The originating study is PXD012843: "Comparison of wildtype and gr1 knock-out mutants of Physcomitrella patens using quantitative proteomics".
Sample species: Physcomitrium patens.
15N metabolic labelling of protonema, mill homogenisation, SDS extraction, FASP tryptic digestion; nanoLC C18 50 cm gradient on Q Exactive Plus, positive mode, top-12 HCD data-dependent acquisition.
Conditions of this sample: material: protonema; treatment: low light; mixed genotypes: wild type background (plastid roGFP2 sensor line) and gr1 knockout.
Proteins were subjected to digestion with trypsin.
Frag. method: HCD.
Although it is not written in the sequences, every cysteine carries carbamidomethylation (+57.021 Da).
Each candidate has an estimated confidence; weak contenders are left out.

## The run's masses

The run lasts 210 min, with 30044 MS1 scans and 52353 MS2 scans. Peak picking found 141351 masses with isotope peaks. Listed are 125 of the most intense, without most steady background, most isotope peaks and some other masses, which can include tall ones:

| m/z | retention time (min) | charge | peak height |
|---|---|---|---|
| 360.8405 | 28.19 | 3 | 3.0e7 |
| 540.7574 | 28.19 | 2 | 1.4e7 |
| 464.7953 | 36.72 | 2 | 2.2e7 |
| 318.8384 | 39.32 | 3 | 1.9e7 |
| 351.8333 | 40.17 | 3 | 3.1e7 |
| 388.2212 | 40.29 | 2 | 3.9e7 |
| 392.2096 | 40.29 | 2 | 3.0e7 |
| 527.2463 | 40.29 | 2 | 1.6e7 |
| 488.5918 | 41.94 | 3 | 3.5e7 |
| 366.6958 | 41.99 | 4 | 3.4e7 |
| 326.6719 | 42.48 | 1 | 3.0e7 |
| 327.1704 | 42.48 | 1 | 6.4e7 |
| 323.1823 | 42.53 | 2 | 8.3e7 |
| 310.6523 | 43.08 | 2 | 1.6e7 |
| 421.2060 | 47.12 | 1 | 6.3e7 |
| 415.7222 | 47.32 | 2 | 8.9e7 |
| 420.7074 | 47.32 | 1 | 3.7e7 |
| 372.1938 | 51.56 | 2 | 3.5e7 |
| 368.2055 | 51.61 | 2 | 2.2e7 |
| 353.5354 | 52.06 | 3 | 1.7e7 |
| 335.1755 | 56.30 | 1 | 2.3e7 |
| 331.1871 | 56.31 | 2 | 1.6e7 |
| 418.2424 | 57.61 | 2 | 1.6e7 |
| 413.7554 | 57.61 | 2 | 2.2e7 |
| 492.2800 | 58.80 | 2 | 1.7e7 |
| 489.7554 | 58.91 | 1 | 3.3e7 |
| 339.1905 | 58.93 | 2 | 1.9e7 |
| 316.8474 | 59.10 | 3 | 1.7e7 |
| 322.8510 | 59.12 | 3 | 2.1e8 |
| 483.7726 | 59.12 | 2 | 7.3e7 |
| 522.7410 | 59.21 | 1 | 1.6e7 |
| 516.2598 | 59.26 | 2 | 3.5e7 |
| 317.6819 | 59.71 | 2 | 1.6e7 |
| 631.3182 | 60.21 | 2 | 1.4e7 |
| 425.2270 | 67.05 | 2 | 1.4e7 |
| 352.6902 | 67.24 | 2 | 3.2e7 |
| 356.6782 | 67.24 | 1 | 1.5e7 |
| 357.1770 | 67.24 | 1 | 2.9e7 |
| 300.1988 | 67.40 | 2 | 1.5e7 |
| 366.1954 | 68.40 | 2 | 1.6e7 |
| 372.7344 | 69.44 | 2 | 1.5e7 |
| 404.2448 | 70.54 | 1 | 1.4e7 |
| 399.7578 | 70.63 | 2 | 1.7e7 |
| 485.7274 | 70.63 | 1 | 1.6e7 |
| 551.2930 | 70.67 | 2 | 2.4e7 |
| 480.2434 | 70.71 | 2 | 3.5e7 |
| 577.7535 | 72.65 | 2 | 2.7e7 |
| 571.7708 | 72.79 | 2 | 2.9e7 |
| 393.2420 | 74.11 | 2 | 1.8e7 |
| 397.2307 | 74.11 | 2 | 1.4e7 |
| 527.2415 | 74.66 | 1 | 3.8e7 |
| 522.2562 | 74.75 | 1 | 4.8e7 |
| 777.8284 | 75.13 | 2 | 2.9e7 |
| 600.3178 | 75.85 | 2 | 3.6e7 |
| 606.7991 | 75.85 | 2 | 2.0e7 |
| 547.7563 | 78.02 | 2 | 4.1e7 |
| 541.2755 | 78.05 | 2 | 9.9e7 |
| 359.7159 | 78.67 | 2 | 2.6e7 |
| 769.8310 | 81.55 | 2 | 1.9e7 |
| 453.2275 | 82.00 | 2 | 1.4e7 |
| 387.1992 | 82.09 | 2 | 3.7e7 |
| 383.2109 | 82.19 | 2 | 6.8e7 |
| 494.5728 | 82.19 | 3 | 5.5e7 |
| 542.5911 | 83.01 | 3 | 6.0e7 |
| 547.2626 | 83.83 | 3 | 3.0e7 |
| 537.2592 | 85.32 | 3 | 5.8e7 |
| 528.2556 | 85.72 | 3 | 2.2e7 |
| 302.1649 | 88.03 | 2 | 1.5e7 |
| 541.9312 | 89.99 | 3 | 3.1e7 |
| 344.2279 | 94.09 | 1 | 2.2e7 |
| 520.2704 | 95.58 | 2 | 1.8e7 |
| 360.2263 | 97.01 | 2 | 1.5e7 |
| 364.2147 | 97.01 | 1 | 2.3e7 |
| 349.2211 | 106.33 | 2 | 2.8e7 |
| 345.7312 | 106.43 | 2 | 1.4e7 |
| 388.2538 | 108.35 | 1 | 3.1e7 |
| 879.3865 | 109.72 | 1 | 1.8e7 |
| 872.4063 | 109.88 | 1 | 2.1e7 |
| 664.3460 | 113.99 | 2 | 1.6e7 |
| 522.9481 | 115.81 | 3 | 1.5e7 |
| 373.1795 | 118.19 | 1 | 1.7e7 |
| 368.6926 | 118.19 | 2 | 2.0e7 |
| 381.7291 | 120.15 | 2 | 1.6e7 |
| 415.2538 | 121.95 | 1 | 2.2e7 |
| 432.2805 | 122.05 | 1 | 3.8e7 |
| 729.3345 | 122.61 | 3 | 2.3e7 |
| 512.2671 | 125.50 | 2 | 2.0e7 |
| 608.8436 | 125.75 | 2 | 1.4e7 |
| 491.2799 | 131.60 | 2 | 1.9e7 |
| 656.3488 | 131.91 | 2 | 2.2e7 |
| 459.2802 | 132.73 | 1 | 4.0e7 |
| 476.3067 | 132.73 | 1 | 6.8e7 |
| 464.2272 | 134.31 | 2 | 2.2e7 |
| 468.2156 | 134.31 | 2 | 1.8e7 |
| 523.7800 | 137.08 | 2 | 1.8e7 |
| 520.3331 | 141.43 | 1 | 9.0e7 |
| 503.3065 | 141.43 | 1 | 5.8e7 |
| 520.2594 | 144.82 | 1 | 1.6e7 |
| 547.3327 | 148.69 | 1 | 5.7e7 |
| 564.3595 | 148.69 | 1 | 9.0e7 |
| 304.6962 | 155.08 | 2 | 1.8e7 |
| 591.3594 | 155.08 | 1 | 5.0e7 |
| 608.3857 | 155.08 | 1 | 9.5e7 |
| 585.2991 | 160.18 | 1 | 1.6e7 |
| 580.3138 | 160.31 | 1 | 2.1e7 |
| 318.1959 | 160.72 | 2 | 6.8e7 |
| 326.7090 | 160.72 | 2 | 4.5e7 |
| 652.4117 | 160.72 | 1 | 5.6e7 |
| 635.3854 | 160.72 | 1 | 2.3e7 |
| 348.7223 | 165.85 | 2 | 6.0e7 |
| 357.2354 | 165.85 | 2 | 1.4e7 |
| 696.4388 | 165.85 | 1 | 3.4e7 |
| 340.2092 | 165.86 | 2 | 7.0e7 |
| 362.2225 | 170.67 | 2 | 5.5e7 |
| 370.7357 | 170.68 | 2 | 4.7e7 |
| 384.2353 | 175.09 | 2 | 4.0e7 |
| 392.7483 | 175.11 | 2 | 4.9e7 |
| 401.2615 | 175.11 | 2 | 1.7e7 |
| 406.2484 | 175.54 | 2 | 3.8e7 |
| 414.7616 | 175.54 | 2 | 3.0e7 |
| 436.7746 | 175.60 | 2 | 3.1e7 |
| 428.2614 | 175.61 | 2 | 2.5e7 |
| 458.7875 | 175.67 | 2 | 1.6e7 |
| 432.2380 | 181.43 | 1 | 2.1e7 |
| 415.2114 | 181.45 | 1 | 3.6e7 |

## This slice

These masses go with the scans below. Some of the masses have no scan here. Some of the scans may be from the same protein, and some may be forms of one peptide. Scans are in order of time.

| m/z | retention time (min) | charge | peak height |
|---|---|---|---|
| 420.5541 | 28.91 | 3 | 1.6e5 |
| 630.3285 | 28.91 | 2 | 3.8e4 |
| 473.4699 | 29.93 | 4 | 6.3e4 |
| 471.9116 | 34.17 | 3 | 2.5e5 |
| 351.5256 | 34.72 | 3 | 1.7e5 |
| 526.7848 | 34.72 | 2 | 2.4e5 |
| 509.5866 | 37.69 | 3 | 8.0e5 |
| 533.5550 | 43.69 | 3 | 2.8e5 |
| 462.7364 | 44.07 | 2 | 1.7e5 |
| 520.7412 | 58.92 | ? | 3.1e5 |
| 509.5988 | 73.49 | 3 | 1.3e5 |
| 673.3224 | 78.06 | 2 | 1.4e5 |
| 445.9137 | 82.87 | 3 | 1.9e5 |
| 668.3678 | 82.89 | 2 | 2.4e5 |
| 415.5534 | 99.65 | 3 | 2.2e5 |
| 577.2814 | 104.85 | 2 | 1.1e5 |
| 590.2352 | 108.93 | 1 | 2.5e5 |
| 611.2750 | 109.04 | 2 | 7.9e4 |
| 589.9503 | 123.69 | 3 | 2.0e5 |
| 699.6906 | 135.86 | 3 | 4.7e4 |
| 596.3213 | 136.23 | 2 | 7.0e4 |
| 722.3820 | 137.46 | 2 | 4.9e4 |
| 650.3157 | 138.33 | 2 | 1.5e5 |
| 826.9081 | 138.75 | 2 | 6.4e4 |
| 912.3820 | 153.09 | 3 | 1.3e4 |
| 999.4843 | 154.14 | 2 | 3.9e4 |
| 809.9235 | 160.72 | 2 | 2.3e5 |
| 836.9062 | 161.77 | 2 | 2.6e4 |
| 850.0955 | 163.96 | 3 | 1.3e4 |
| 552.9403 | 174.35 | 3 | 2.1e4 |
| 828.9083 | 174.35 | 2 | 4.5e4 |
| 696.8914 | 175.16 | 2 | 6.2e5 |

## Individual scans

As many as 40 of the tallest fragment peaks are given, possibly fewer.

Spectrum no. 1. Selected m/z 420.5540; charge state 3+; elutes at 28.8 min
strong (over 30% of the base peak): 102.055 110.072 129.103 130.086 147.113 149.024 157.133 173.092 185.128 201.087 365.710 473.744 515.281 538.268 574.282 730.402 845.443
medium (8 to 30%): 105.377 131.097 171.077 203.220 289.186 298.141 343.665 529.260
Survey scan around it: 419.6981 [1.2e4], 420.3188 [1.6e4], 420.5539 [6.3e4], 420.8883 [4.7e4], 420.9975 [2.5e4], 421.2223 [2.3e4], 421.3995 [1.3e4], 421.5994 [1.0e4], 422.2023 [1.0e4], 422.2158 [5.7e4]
Fragment assignments: 129.10 (y(1)-H2O), 157.13 (a(2)), 173.09 (internal AE-CO), 201.09 (internal AE), 515.28 (y(5)), 473.74 (y(9)^2), 185.13 (b(2)), 538.27 (y(10)^2), 147.11 (y(1)), 130.09 (y(1)-NH3), 365.71 (y(7)^2), 730.40 (y(7)), 102.06 (imm. E), 845.44 (y(8)), 289.19 (y(3)), 298.14 (internal PEA), 529.26 (y(10)-H2O^2)
Potential peptides:
* LAETDSKPEAAK, probability 0.99

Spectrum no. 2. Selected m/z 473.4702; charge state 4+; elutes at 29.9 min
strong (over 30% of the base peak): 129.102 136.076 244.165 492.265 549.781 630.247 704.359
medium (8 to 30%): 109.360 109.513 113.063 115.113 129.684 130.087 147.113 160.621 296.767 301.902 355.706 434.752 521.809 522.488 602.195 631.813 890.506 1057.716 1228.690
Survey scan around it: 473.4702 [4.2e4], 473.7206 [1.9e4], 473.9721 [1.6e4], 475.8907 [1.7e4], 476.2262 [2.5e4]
Fragment assignments: 129.10 (y(1)-H2O), 136.08 (imm. Y), 244.17 (y(2)), 549.78 (y(9)^2), 492.27 (y(8)^2), 630.25 (b(5)), 147.11 (y(1)), 434.75 (y(7)^2), 130.09 (y(1)-NH3)
Potential peptides:
* RNEDDYDDERPNKPK, probability 0.90

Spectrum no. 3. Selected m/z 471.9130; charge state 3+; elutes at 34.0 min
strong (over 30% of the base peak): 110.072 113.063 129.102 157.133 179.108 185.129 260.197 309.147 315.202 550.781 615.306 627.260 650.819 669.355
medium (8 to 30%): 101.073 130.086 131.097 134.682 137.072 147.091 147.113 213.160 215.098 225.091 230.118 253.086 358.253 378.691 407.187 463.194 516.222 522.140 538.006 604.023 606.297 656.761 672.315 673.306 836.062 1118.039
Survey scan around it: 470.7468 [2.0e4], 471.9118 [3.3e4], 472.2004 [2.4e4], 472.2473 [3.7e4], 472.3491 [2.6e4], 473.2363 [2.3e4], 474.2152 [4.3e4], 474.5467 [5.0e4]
Fragment assignments: 129.10 (y(1)-H2O), 157.13 (a(2)), 550.78 (y(10)^2), 650.82 (y(12)^2), 615.31 (y(11)^2), 669.36 (y(6)), 185.13 (b(2)), 315.20 (y(3)), 147.11 (y(1)), 130.09 (y(1)-NH3), 606.30 (y(11)-H2O^2)
Potential peptides:
* LAETDSKPEQPAK, probability 0.99

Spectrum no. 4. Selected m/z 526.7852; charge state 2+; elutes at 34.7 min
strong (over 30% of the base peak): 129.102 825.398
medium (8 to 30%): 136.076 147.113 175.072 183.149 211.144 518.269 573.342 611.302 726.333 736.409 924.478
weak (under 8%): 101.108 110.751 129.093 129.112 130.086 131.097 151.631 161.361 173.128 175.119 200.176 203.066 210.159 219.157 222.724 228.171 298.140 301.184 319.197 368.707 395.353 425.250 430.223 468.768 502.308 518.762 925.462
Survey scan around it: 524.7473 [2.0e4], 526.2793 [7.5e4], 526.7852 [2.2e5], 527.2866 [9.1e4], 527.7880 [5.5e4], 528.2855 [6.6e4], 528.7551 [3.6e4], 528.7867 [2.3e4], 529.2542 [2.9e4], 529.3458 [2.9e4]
Fragment assignments: 129.10 (y(1)-H2O), 825.40 (y(7)), 924.48 (y(8)), 147.11 (y(1)), 136.08 (imm. Y), 726.33 (y(6)), 611.30 (y(5)), 518.27 (precursor-NH3^2), 211.14 (b(2)-NH3), 319.20 (y(3)), 130.09 (y(1)-NH3), 101.11 (a(1)), 301.18 (y(3)-H2O), 228.17 (b(2)), 430.22 (y(4)-H2O), 200.18 (a(2)), 210.16 (b(2)-H2O)
Potential peptides:
* KVVDYETAK, probability 0.99

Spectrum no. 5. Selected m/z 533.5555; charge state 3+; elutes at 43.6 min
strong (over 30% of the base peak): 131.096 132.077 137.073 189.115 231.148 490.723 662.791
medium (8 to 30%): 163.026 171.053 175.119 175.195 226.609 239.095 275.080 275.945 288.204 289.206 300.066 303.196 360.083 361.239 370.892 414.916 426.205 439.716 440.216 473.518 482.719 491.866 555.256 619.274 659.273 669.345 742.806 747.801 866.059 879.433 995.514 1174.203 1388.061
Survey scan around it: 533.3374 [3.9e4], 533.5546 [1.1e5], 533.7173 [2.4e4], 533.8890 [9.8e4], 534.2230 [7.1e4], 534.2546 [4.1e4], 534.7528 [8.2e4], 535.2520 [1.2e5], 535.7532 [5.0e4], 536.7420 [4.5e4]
Fragment assignments: 662.79 (y(10)^2), 490.72 (y(7)^2), 619.27 (y(9)^2), 742.81 (y(11)^2), 175.12 (y(1)), 426.21 (y(6)^2), 275.08 (b(2))
Potential peptides:
* NCSQEERDEFER, probability 0.99

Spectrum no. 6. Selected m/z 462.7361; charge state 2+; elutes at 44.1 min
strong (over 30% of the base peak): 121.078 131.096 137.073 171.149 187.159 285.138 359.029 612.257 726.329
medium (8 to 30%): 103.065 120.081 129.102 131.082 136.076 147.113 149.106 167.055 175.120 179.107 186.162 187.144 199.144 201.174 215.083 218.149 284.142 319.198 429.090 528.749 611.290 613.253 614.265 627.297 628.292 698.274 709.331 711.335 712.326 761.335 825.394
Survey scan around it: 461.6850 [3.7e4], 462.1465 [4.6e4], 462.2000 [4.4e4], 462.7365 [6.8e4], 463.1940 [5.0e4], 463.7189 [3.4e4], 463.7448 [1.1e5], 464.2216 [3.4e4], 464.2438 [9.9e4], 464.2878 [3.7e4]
Against scan 4, this peptide measures about 128.10 Da lighter. Recurring here: scan 4's y(1), y(3), y(6) and y(7).
Fragment assignments: 171.15 (a(2)), 726.33 (y(6)), 129.10 (y(1)-H2O), 825.39 (y(7)), 319.20 (y(3)), 199.14 (b(2)), 136.08 (imm. Y), 147.11 (y(1)), 218.15 (y(2))
Potential peptides:
* VVDYETAK, probability 0.98

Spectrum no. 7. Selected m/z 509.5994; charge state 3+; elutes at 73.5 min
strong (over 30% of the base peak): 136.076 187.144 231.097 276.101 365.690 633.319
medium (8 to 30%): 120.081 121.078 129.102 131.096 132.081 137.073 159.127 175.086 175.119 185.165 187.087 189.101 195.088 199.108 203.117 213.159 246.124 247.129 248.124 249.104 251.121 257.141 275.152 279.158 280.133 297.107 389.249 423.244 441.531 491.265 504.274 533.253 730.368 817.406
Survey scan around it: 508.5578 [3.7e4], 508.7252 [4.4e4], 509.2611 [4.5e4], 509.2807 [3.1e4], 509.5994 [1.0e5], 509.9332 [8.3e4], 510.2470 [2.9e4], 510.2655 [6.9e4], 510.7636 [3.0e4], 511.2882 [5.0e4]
Fragment assignments: 365.69 (y(6)^2), 187.14 (a(2)), 633.32 (y(5)), 730.37 (y(6)), 504.27 (y(4)), 175.12 (y(1)), 389.25 (y(3)), 817.41 (y(7))
Potential peptides:
* TIGHTVTSPEDTIR, probability 0.90

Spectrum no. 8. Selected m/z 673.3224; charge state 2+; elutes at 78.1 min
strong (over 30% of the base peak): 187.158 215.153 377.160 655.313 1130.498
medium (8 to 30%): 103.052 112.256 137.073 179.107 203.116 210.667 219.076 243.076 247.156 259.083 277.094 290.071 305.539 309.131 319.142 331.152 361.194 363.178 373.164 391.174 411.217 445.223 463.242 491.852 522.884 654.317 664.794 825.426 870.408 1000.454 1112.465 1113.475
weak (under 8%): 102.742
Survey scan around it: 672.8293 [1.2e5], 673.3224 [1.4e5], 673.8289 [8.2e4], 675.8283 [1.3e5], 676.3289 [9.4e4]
Fragment assignments: nothing assigned
Potential peptides: none found

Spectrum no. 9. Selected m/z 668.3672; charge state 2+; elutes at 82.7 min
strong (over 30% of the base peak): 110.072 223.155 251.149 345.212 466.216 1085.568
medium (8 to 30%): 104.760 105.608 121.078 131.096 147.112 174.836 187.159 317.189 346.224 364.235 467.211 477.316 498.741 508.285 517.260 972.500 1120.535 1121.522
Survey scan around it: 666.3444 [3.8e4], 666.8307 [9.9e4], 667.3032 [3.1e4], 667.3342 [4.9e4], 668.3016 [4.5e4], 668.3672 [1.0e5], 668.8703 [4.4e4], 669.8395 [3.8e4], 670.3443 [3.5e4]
Fragment assignments: 251.15 (b(2)), 223.16 (a(2)), 110.07 (imm. H), 345.21 (y(3)), 346.22 (b(3)-H2O), 364.24 (b(3)), 147.11 (y(1)), 972.50 (y(9)), 477.32 (b(4)), 517.26 (y(5))
Potential peptides:
* HLIIVQDGDPTK, probability 0.99

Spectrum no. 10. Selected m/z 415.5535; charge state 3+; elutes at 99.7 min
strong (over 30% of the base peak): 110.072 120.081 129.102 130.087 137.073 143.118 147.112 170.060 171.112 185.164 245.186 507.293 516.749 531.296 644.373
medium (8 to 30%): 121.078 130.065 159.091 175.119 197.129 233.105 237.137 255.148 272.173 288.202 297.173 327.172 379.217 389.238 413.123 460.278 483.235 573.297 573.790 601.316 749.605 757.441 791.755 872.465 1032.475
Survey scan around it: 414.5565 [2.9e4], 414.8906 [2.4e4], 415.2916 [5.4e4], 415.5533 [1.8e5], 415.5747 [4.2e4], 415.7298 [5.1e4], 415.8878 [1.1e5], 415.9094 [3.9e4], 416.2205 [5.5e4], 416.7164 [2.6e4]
Fragment assignments: 185.16 (a(2)), 129.10 (y(1)-H2O), 147.11 (y(1)), 130.09 (y(1)-NH3), 516.75 (y(9)^2), 110.07 (imm. H), 507.29 (y(5)), 120.08 (imm. F), 573.30 (y(10)^2), 379.22 (y(7)^2), 413.12 (internal CDH), 872.47 (y(8)), 757.44 (y(7)), 1032.48 (y(9))
Potential peptides:
* VICDHLGFGVK, probability 0.99

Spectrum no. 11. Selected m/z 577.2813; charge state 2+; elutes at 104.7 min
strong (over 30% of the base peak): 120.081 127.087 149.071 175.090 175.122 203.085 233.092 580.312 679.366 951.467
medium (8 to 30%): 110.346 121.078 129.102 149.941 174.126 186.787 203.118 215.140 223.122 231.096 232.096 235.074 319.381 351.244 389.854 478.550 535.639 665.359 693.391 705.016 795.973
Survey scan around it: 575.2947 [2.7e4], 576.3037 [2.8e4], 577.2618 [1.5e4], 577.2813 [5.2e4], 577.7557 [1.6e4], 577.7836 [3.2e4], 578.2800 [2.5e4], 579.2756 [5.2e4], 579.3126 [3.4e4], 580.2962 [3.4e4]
Fragment assignments: 175.09 (a(2)), 580.31 (y(5)), 120.08 (imm. F), 203.09 (b(2)), 951.47 (y(8)), 129.10 (y(1)-H2O), 693.39 (y(6))
Potential peptides:
* AMEEIFGQTK, probability 0.90

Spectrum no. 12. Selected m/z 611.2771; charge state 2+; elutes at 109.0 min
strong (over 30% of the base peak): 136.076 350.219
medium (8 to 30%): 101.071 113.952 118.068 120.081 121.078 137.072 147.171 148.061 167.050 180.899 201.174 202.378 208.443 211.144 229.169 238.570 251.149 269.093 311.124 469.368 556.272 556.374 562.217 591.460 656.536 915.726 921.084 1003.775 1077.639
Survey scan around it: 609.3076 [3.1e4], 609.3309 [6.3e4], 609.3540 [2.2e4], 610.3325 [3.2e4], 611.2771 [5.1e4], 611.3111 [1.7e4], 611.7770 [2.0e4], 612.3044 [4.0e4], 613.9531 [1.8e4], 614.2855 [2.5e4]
Fragment assignments: 136.08 (imm. Y), 350.22 (b(3)), 251.15 (b(2)), 148.06 (y(1)), 562.22 (internal PEGYD), 311.12 (y(2))
Potential peptides:
* IHVPEGYDYE, probability 0.65

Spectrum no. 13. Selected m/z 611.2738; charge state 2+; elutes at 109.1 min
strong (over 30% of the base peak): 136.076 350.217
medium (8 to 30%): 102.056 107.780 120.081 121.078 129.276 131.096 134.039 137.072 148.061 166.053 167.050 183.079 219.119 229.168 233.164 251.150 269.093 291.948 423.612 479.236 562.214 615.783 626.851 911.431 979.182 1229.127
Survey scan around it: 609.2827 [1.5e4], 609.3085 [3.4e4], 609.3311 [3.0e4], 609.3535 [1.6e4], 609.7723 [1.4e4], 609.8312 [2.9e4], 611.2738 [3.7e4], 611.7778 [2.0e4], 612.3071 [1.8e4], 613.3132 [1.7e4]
Fragment assignments: 136.08 (imm. Y), 350.22 (b(3)), 148.06 (y(1)), 251.15 (b(2)), 562.21 (internal PEGYD), 911.43 (b(8)), 102.06 (imm. E)
Potential peptides:
* IHVPEGYDYE, probability 0.70

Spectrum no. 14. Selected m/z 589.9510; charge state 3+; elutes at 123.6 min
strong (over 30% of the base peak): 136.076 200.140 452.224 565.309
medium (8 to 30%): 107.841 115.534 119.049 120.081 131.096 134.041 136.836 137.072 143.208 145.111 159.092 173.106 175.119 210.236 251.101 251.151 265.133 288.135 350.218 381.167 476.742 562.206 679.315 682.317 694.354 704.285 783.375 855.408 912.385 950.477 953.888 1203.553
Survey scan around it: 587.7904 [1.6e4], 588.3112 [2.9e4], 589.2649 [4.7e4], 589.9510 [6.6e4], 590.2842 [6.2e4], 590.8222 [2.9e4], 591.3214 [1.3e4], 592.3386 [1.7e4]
Fragment assignments: 136.08 (imm. Y), 565.31 (y(4)), 452.22 (y(3)), 350.22 (b(3)), 694.35 (y(5)), 251.15 (b(2)), 175.12 (y(1)), 1203.55 (b(10))
Potential peptides:
* IHVPEGYDYELYNR, probability 0.90

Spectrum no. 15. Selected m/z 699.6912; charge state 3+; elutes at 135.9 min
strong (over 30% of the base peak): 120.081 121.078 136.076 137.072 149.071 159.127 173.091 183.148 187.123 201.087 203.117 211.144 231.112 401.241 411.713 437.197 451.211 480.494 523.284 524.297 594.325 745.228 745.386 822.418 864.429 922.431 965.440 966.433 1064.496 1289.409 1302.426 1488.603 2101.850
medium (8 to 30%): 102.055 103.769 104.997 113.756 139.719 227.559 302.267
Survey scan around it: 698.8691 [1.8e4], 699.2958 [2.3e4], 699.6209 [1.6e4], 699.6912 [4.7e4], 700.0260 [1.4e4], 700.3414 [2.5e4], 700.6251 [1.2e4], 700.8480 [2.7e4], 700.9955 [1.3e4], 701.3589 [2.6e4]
Fragment assignments: 822.42 (y(8)), 411.71 (y(8)^2), 173.09 (a(2)), 1064.50 (b(10)), 965.44 (b(9)), 201.09 (b(2)), 594.33 (y(6)), 136.08 (imm. Y), 102.06 (imm. E)
Potential peptides:
* AEAAEQHVEVPLPMYGVAGK at M+1, probability 0.85

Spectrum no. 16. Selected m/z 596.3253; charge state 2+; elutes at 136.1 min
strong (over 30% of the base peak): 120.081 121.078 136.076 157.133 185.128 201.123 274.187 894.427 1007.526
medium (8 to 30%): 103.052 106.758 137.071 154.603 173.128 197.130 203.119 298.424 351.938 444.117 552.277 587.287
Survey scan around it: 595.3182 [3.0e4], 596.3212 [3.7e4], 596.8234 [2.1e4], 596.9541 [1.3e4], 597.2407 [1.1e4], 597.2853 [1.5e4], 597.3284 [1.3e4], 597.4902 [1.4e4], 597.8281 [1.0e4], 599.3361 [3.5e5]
Fragment assignments: 274.19 (y(2)), 157.13 (a(2)), 185.13 (b(2)), 894.43 (y(7)), 136.08 (imm. Y), 552.28 (y(4))
Potential peptides:
* IAIDNLYDVR, probability 0.90

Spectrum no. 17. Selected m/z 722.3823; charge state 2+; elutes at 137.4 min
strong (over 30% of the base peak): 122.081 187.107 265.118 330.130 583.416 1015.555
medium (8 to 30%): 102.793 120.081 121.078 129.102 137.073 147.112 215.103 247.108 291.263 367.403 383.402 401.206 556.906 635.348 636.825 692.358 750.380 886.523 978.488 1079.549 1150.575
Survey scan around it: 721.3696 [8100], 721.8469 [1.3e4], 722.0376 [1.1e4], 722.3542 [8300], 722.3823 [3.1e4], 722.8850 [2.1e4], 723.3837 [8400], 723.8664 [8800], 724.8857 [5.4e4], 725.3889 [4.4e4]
Fragment assignments: 330.13 (b(3)), 583.42 (y(5)), 187.11 (a(2)), 1015.56 (y(9)), 215.10 (b(2)), 886.52 (y(8)), 129.10 (y(1)-H2O), 147.11 (y(1))
Potential peptides:
* VDDVESTDPLLLK, probability 0.99
Probably mixed in: EYATEVDVDFVR/2 at m/z 721.84, with 635.35 (y(5)), 750.38 (y(6)), 978.49 (y(8)), 1150.58 (y(10))

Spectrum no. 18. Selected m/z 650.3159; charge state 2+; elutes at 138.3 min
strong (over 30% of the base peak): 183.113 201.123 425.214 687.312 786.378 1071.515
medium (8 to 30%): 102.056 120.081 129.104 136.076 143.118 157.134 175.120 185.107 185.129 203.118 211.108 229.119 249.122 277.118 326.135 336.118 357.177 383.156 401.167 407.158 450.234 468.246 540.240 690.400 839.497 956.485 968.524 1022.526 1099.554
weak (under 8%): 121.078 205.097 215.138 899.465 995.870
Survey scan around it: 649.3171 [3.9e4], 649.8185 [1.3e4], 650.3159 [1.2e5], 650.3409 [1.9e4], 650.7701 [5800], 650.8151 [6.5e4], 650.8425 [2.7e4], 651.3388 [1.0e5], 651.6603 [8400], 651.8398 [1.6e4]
Fragment assignments: 786.38 (y(6)), 201.12 (a(2)), 1071.52 (y(9)), 687.31 (y(5)), 425.21 (y(3)), 383.16 (b(4)-H2O), 120.08 (imm. F), 956.49 (y(8)), 175.12 (y(1)), 211.11 (b(2)-H2O), 540.24 (y(4)), 136.08 (imm. Y), 326.14 (b(3)-H2O), 102.06 (a(1)), 229.12 (b(2)), 401.17 (b(4)), 450.23 (y(7)^2), 899.47 (y(7))
Potential peptides:
* EVDGIVFDYSR, probability 0.99

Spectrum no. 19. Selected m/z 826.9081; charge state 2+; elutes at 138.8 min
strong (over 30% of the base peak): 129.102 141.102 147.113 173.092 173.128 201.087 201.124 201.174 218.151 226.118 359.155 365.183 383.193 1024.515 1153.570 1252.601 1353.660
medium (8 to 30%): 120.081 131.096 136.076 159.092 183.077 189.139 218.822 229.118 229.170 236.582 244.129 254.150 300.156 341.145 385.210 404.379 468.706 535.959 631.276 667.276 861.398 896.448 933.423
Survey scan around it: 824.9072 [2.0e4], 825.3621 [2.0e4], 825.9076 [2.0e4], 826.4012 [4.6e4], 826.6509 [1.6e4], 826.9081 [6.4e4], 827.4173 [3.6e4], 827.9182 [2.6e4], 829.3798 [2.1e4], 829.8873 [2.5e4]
Fragment assignments: 201.09 (b(2)), 1153.57 (y(9)), 383.19 (b(4)-H2O), 201.12 (y(2)-NH3), 129.10 (y(1)-H2O), 1252.60 (y(10)), 1024.52 (y(8)), 1353.66 (y(11)), 218.15 (y(2)), 147.11 (y(1)), 173.09 (a(2)), 300.16 (b(3)), 229.12 (internal VE), 136.08 (imm. Y), 183.08 (b(2)-H2O), 896.45 (y(7))
Potential peptides:
* EAVTVEQCYIELAK, probability 0.90

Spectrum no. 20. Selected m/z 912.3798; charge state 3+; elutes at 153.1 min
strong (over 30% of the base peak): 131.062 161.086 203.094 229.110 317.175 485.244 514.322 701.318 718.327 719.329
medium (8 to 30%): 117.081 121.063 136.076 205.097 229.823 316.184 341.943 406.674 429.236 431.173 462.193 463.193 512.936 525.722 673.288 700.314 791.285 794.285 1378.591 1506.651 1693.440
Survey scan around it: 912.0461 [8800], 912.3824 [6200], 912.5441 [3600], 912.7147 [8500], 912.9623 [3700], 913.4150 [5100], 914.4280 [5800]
Fragment assignments: nothing assigned
Potential peptides: unknown

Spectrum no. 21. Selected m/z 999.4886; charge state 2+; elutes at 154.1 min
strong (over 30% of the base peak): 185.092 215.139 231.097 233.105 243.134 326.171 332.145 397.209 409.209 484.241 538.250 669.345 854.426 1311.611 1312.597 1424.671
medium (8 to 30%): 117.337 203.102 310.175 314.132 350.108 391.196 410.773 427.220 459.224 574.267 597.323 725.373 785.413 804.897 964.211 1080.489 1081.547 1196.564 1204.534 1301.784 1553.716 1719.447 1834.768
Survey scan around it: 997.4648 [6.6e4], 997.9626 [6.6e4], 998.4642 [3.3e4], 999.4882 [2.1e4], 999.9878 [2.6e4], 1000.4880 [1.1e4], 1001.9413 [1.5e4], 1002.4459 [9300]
Fragment assignments: nothing assigned
Potential peptides: no reliable match

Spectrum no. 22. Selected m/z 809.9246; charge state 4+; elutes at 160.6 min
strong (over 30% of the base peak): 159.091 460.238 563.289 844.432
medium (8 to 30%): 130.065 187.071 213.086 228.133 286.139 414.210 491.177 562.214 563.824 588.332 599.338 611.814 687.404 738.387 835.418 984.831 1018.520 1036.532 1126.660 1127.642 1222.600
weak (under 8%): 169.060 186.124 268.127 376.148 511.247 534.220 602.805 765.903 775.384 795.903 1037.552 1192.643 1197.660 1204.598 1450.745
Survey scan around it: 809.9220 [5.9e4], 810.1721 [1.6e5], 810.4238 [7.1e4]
Fragment assignments: 844.43 (y(15)^2), 460.24 (y(4)), 159.09 (imm. W), 563.29 (y(15)^3), 1126.66 (y(10)), 187.07 (b(2)), 491.18 (internal PDYD), 588.33 (y(5)), 213.09 (internal PD), 1222.60 (b(12)), 1036.53 (b(11)), 562.21 (internal PDYDA), 228.13 (internal LN), 1018.52 (b(11)-H2O), 563.82 (y(10)^2), 414.21 (internal WLN), 286.14 (b(3)), 738.39 (y(13)^2), 835.42 (y(15)-H2O^2), 687.40 (y(6)), 599.34 (y(11)^2), 611.81 (b(12)^2), 169.06 (b(2)-H2O), 268.13 (b(3)-H2O), 1204.60 (b(12)-H2O), 376.15 (internal PDY), 795.90 (y(14)^2), 602.81 (b(12)-H2O^2), 511.25 (b(6)-H2O), 765.90 (b(15)-H2O^2)
Potential peptides:
* EGVATAISHGLWLNVPDYDAPTQLVKPSEK at M+1, probability 0.85

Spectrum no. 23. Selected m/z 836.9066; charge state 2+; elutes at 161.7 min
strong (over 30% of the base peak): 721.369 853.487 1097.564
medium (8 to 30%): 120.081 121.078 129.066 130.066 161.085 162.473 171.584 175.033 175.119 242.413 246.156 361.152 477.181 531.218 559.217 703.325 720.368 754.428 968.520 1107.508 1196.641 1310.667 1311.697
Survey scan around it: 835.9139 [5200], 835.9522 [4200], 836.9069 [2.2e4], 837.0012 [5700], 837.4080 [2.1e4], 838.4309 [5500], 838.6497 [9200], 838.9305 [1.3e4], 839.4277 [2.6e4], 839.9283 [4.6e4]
Fragment assignments: 1097.56 (y(9)), 853.49 (y(7)), 968.52 (y(8)), 1196.64 (y(10)), 754.43 (y(6)), 361.15 (internal M[Oxidation]NV), 477.18 (b(4)), 1310.67 (y(11)), 120.08 (imm. F), 559.22 (b(5)-NH3), 175.12 (y(1)), 246.16 (y(2))
Potential peptides:
* TNM[Oxidation]NVEDVFFTIAR, probability 0.99

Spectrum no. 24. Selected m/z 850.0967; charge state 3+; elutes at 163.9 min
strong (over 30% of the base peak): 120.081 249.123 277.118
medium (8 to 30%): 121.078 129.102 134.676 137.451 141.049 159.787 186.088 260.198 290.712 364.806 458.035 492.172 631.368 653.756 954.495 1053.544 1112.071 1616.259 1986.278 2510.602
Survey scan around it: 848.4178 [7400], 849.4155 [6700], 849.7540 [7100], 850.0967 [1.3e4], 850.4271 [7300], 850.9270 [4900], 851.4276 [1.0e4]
Fragment assignments: 120.08 (imm. F), 249.12 (a(2)), 277.12 (b(2)), 1053.54 (y(9)), 186.09 (internal GQ), 954.50 (y(8)), 260.20 (y(2)), 129.10 (y(1)-H2O), 631.37 (y(5))
Potential peptides:
* FEETGQFVIDQSLVDAHIEELK at M+1, probability 0.60

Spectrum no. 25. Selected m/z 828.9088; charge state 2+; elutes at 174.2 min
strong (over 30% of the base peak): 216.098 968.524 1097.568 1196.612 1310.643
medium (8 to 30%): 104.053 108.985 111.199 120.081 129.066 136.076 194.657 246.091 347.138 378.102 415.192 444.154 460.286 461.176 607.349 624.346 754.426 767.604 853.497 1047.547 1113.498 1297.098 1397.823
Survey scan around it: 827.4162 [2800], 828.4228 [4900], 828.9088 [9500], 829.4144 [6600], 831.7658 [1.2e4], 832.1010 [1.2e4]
Relative to scan 23, the neutral mass is about 16.00 Da lighter. Shared peaks include that scan's y(6), y(7), y(8) and y(9). Shifted by that mass: scan 23's b(4) to 461.18.
Fragment assignments: 216.10 (b(2)), 1097.57 (y(9)), 968.52 (y(8)), 1196.61 (y(10)), 754.43 (y(6)), 246.09 (internal NM), 120.08 (imm. F), 853.50 (y(7)), 461.18 (b(4)), 607.35 (y(5)), 460.29 (y(4)), 444.15 (b(4)-NH3), 347.14 (b(3)), 104.05 (imm. M)
Potential peptides:
* TNMNVEDVFFTIAR, probability 0.99

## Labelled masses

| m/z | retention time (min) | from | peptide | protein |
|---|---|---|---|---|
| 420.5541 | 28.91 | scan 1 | LAETDSKPEAAK | a variant or close relative of Uncharacterized protein (A9SI73) |
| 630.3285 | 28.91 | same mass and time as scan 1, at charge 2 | LAETDSKPEAAK | a variant or close relative of Uncharacterized protein (A9SI73) |
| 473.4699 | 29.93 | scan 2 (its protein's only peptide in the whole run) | RNEDDYDDERPNKPK | Uncharacterized protein (A0A2K1IIE2) (rests on one peptide) |
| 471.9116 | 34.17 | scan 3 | LAETDSKPEQPAK | Uncharacterized protein (A9SI73) |
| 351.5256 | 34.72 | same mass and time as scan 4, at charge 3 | KVVDYETAK | Rab1/RabD-family small GTPase (A0A7I4AJL0) |
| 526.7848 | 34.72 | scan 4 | KVVDYETAK | Rab1/RabD-family small GTPase (A0A7I4AJL0) |
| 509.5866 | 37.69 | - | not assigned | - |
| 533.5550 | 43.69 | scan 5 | NCSQEERDEFER | Phosphomannomutase (A9SYE1) |
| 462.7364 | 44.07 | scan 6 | VVDYETAK | Rab1/RabD-family small GTPase (A0A7I4AJL0) |
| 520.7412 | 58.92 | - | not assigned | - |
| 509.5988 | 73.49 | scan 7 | TIGHTVTSPEDTIR | Phosphomannomutase (A9SYE1) |
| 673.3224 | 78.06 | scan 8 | not assigned | - |
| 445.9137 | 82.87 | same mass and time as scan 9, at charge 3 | HLIIVQDGDPTK | UDP-arabinopyranose mutase (A0A7I4AWG0) |
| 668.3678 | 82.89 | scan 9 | HLIIVQDGDPTK | UDP-arabinopyranose mutase (A0A7I4AWG0) |
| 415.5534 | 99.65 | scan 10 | VICDHLGFGVK | UDP-arabinopyranose mutase (A0A7I4AWG0) |
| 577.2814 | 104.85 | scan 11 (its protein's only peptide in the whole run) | AMEEIFGQTK | ATP synthase subunit O, mitochondrial (A9SXC7) (rests on one peptide) |
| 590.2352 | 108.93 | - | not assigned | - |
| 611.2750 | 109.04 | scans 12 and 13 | IHVPEGYDYE (uncertain) | UDP-arabinopyranose mutase (A0A7I4AWG0), if the peptide is right |
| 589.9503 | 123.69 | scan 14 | IHVPEGYDYELYNR | UDP-arabinopyranose mutase (A0A7I4AWG0) |
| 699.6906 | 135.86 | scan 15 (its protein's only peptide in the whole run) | AEAAEQHVEVPLPMYGVAGK at M+1 | ATP synthase subunit O, mitochondrial (A9SXC7) (rests on one peptide) |
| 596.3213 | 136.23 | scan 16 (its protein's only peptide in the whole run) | IAIDNLYDVR | Uncharacterized protein (A0A2K1JLS6) (rests on one peptide) |
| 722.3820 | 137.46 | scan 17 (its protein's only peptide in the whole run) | VDDVESTDPLLLK | ABC transporter domain-containing protein (A0A7I4A1Y8) (rests on one peptide) |
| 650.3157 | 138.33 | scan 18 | EVDGIVFDYSR | Glucose-6-phosphate isomerase (A9S1G3) |
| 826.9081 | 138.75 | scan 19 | EAVTVEQCYIELAK | UDP-arabinopyranose mutase (A0A7I4AWG0) |
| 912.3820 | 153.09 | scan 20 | not assigned | - |
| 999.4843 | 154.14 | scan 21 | not assigned | - |
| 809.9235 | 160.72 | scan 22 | EGVATAISHGLWLNVPDYDAPTQLVKPSEK at M+1 | UDP-arabinopyranose mutase (A0A7I4AWG0) |
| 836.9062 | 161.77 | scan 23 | TNM[Oxidation]NVEDVFFTIAR | Uncharacterized protein (A9SI73) |
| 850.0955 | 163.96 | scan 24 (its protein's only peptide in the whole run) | FEETGQFVIDQSLVDAHIEELK at M+1 (uncertain) | Reverse transcriptase domain-containing protein (A0A7I4DFT0), if the peptide is right (rests on one peptide) |
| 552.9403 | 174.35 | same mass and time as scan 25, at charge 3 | TNMNVEDVFFTIAR | Uncharacterized protein (A9SI73) |
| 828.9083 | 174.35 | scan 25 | TNMNVEDVFFTIAR | Uncharacterized protein (A9SI73) |
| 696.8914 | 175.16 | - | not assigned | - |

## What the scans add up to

- Scans 1, 3, 23 and 25: 3 peptides of Uncharacterized protein (LOC112293101, A9SI73) or of its close relatives.
- Scans 4 and 6: 2 peptides of Rab1/RabD-family small GTPase (LOC112289771, A0A7I4AJL0). These scans cover residues 131-139 of its 206 residues.
- Scans 5 and 7: 2 peptides of Phosphomannomutase (LOC112275885, A9SYE1). These scans cover residues 135-146 and 225-238 of its 251 residues.
- Scans 9, 10, 14, 19 and 22: 5 peptides of UDP-arabinopyranose mutase (LOC112292358, A0A7I4AWG0). These scans cover residues 109-120, 122-135, 229-258, 318-328 and 371-384 of its 430 residues. Scans 12 and 13 may belong here too.
- Scans 11 and 15: 2 peptides of ATP synthase subunit O, mitochondrial (LOC112274244, A9SXC7). These scans cover residues 37-56 and 108-117 of its 230 residues.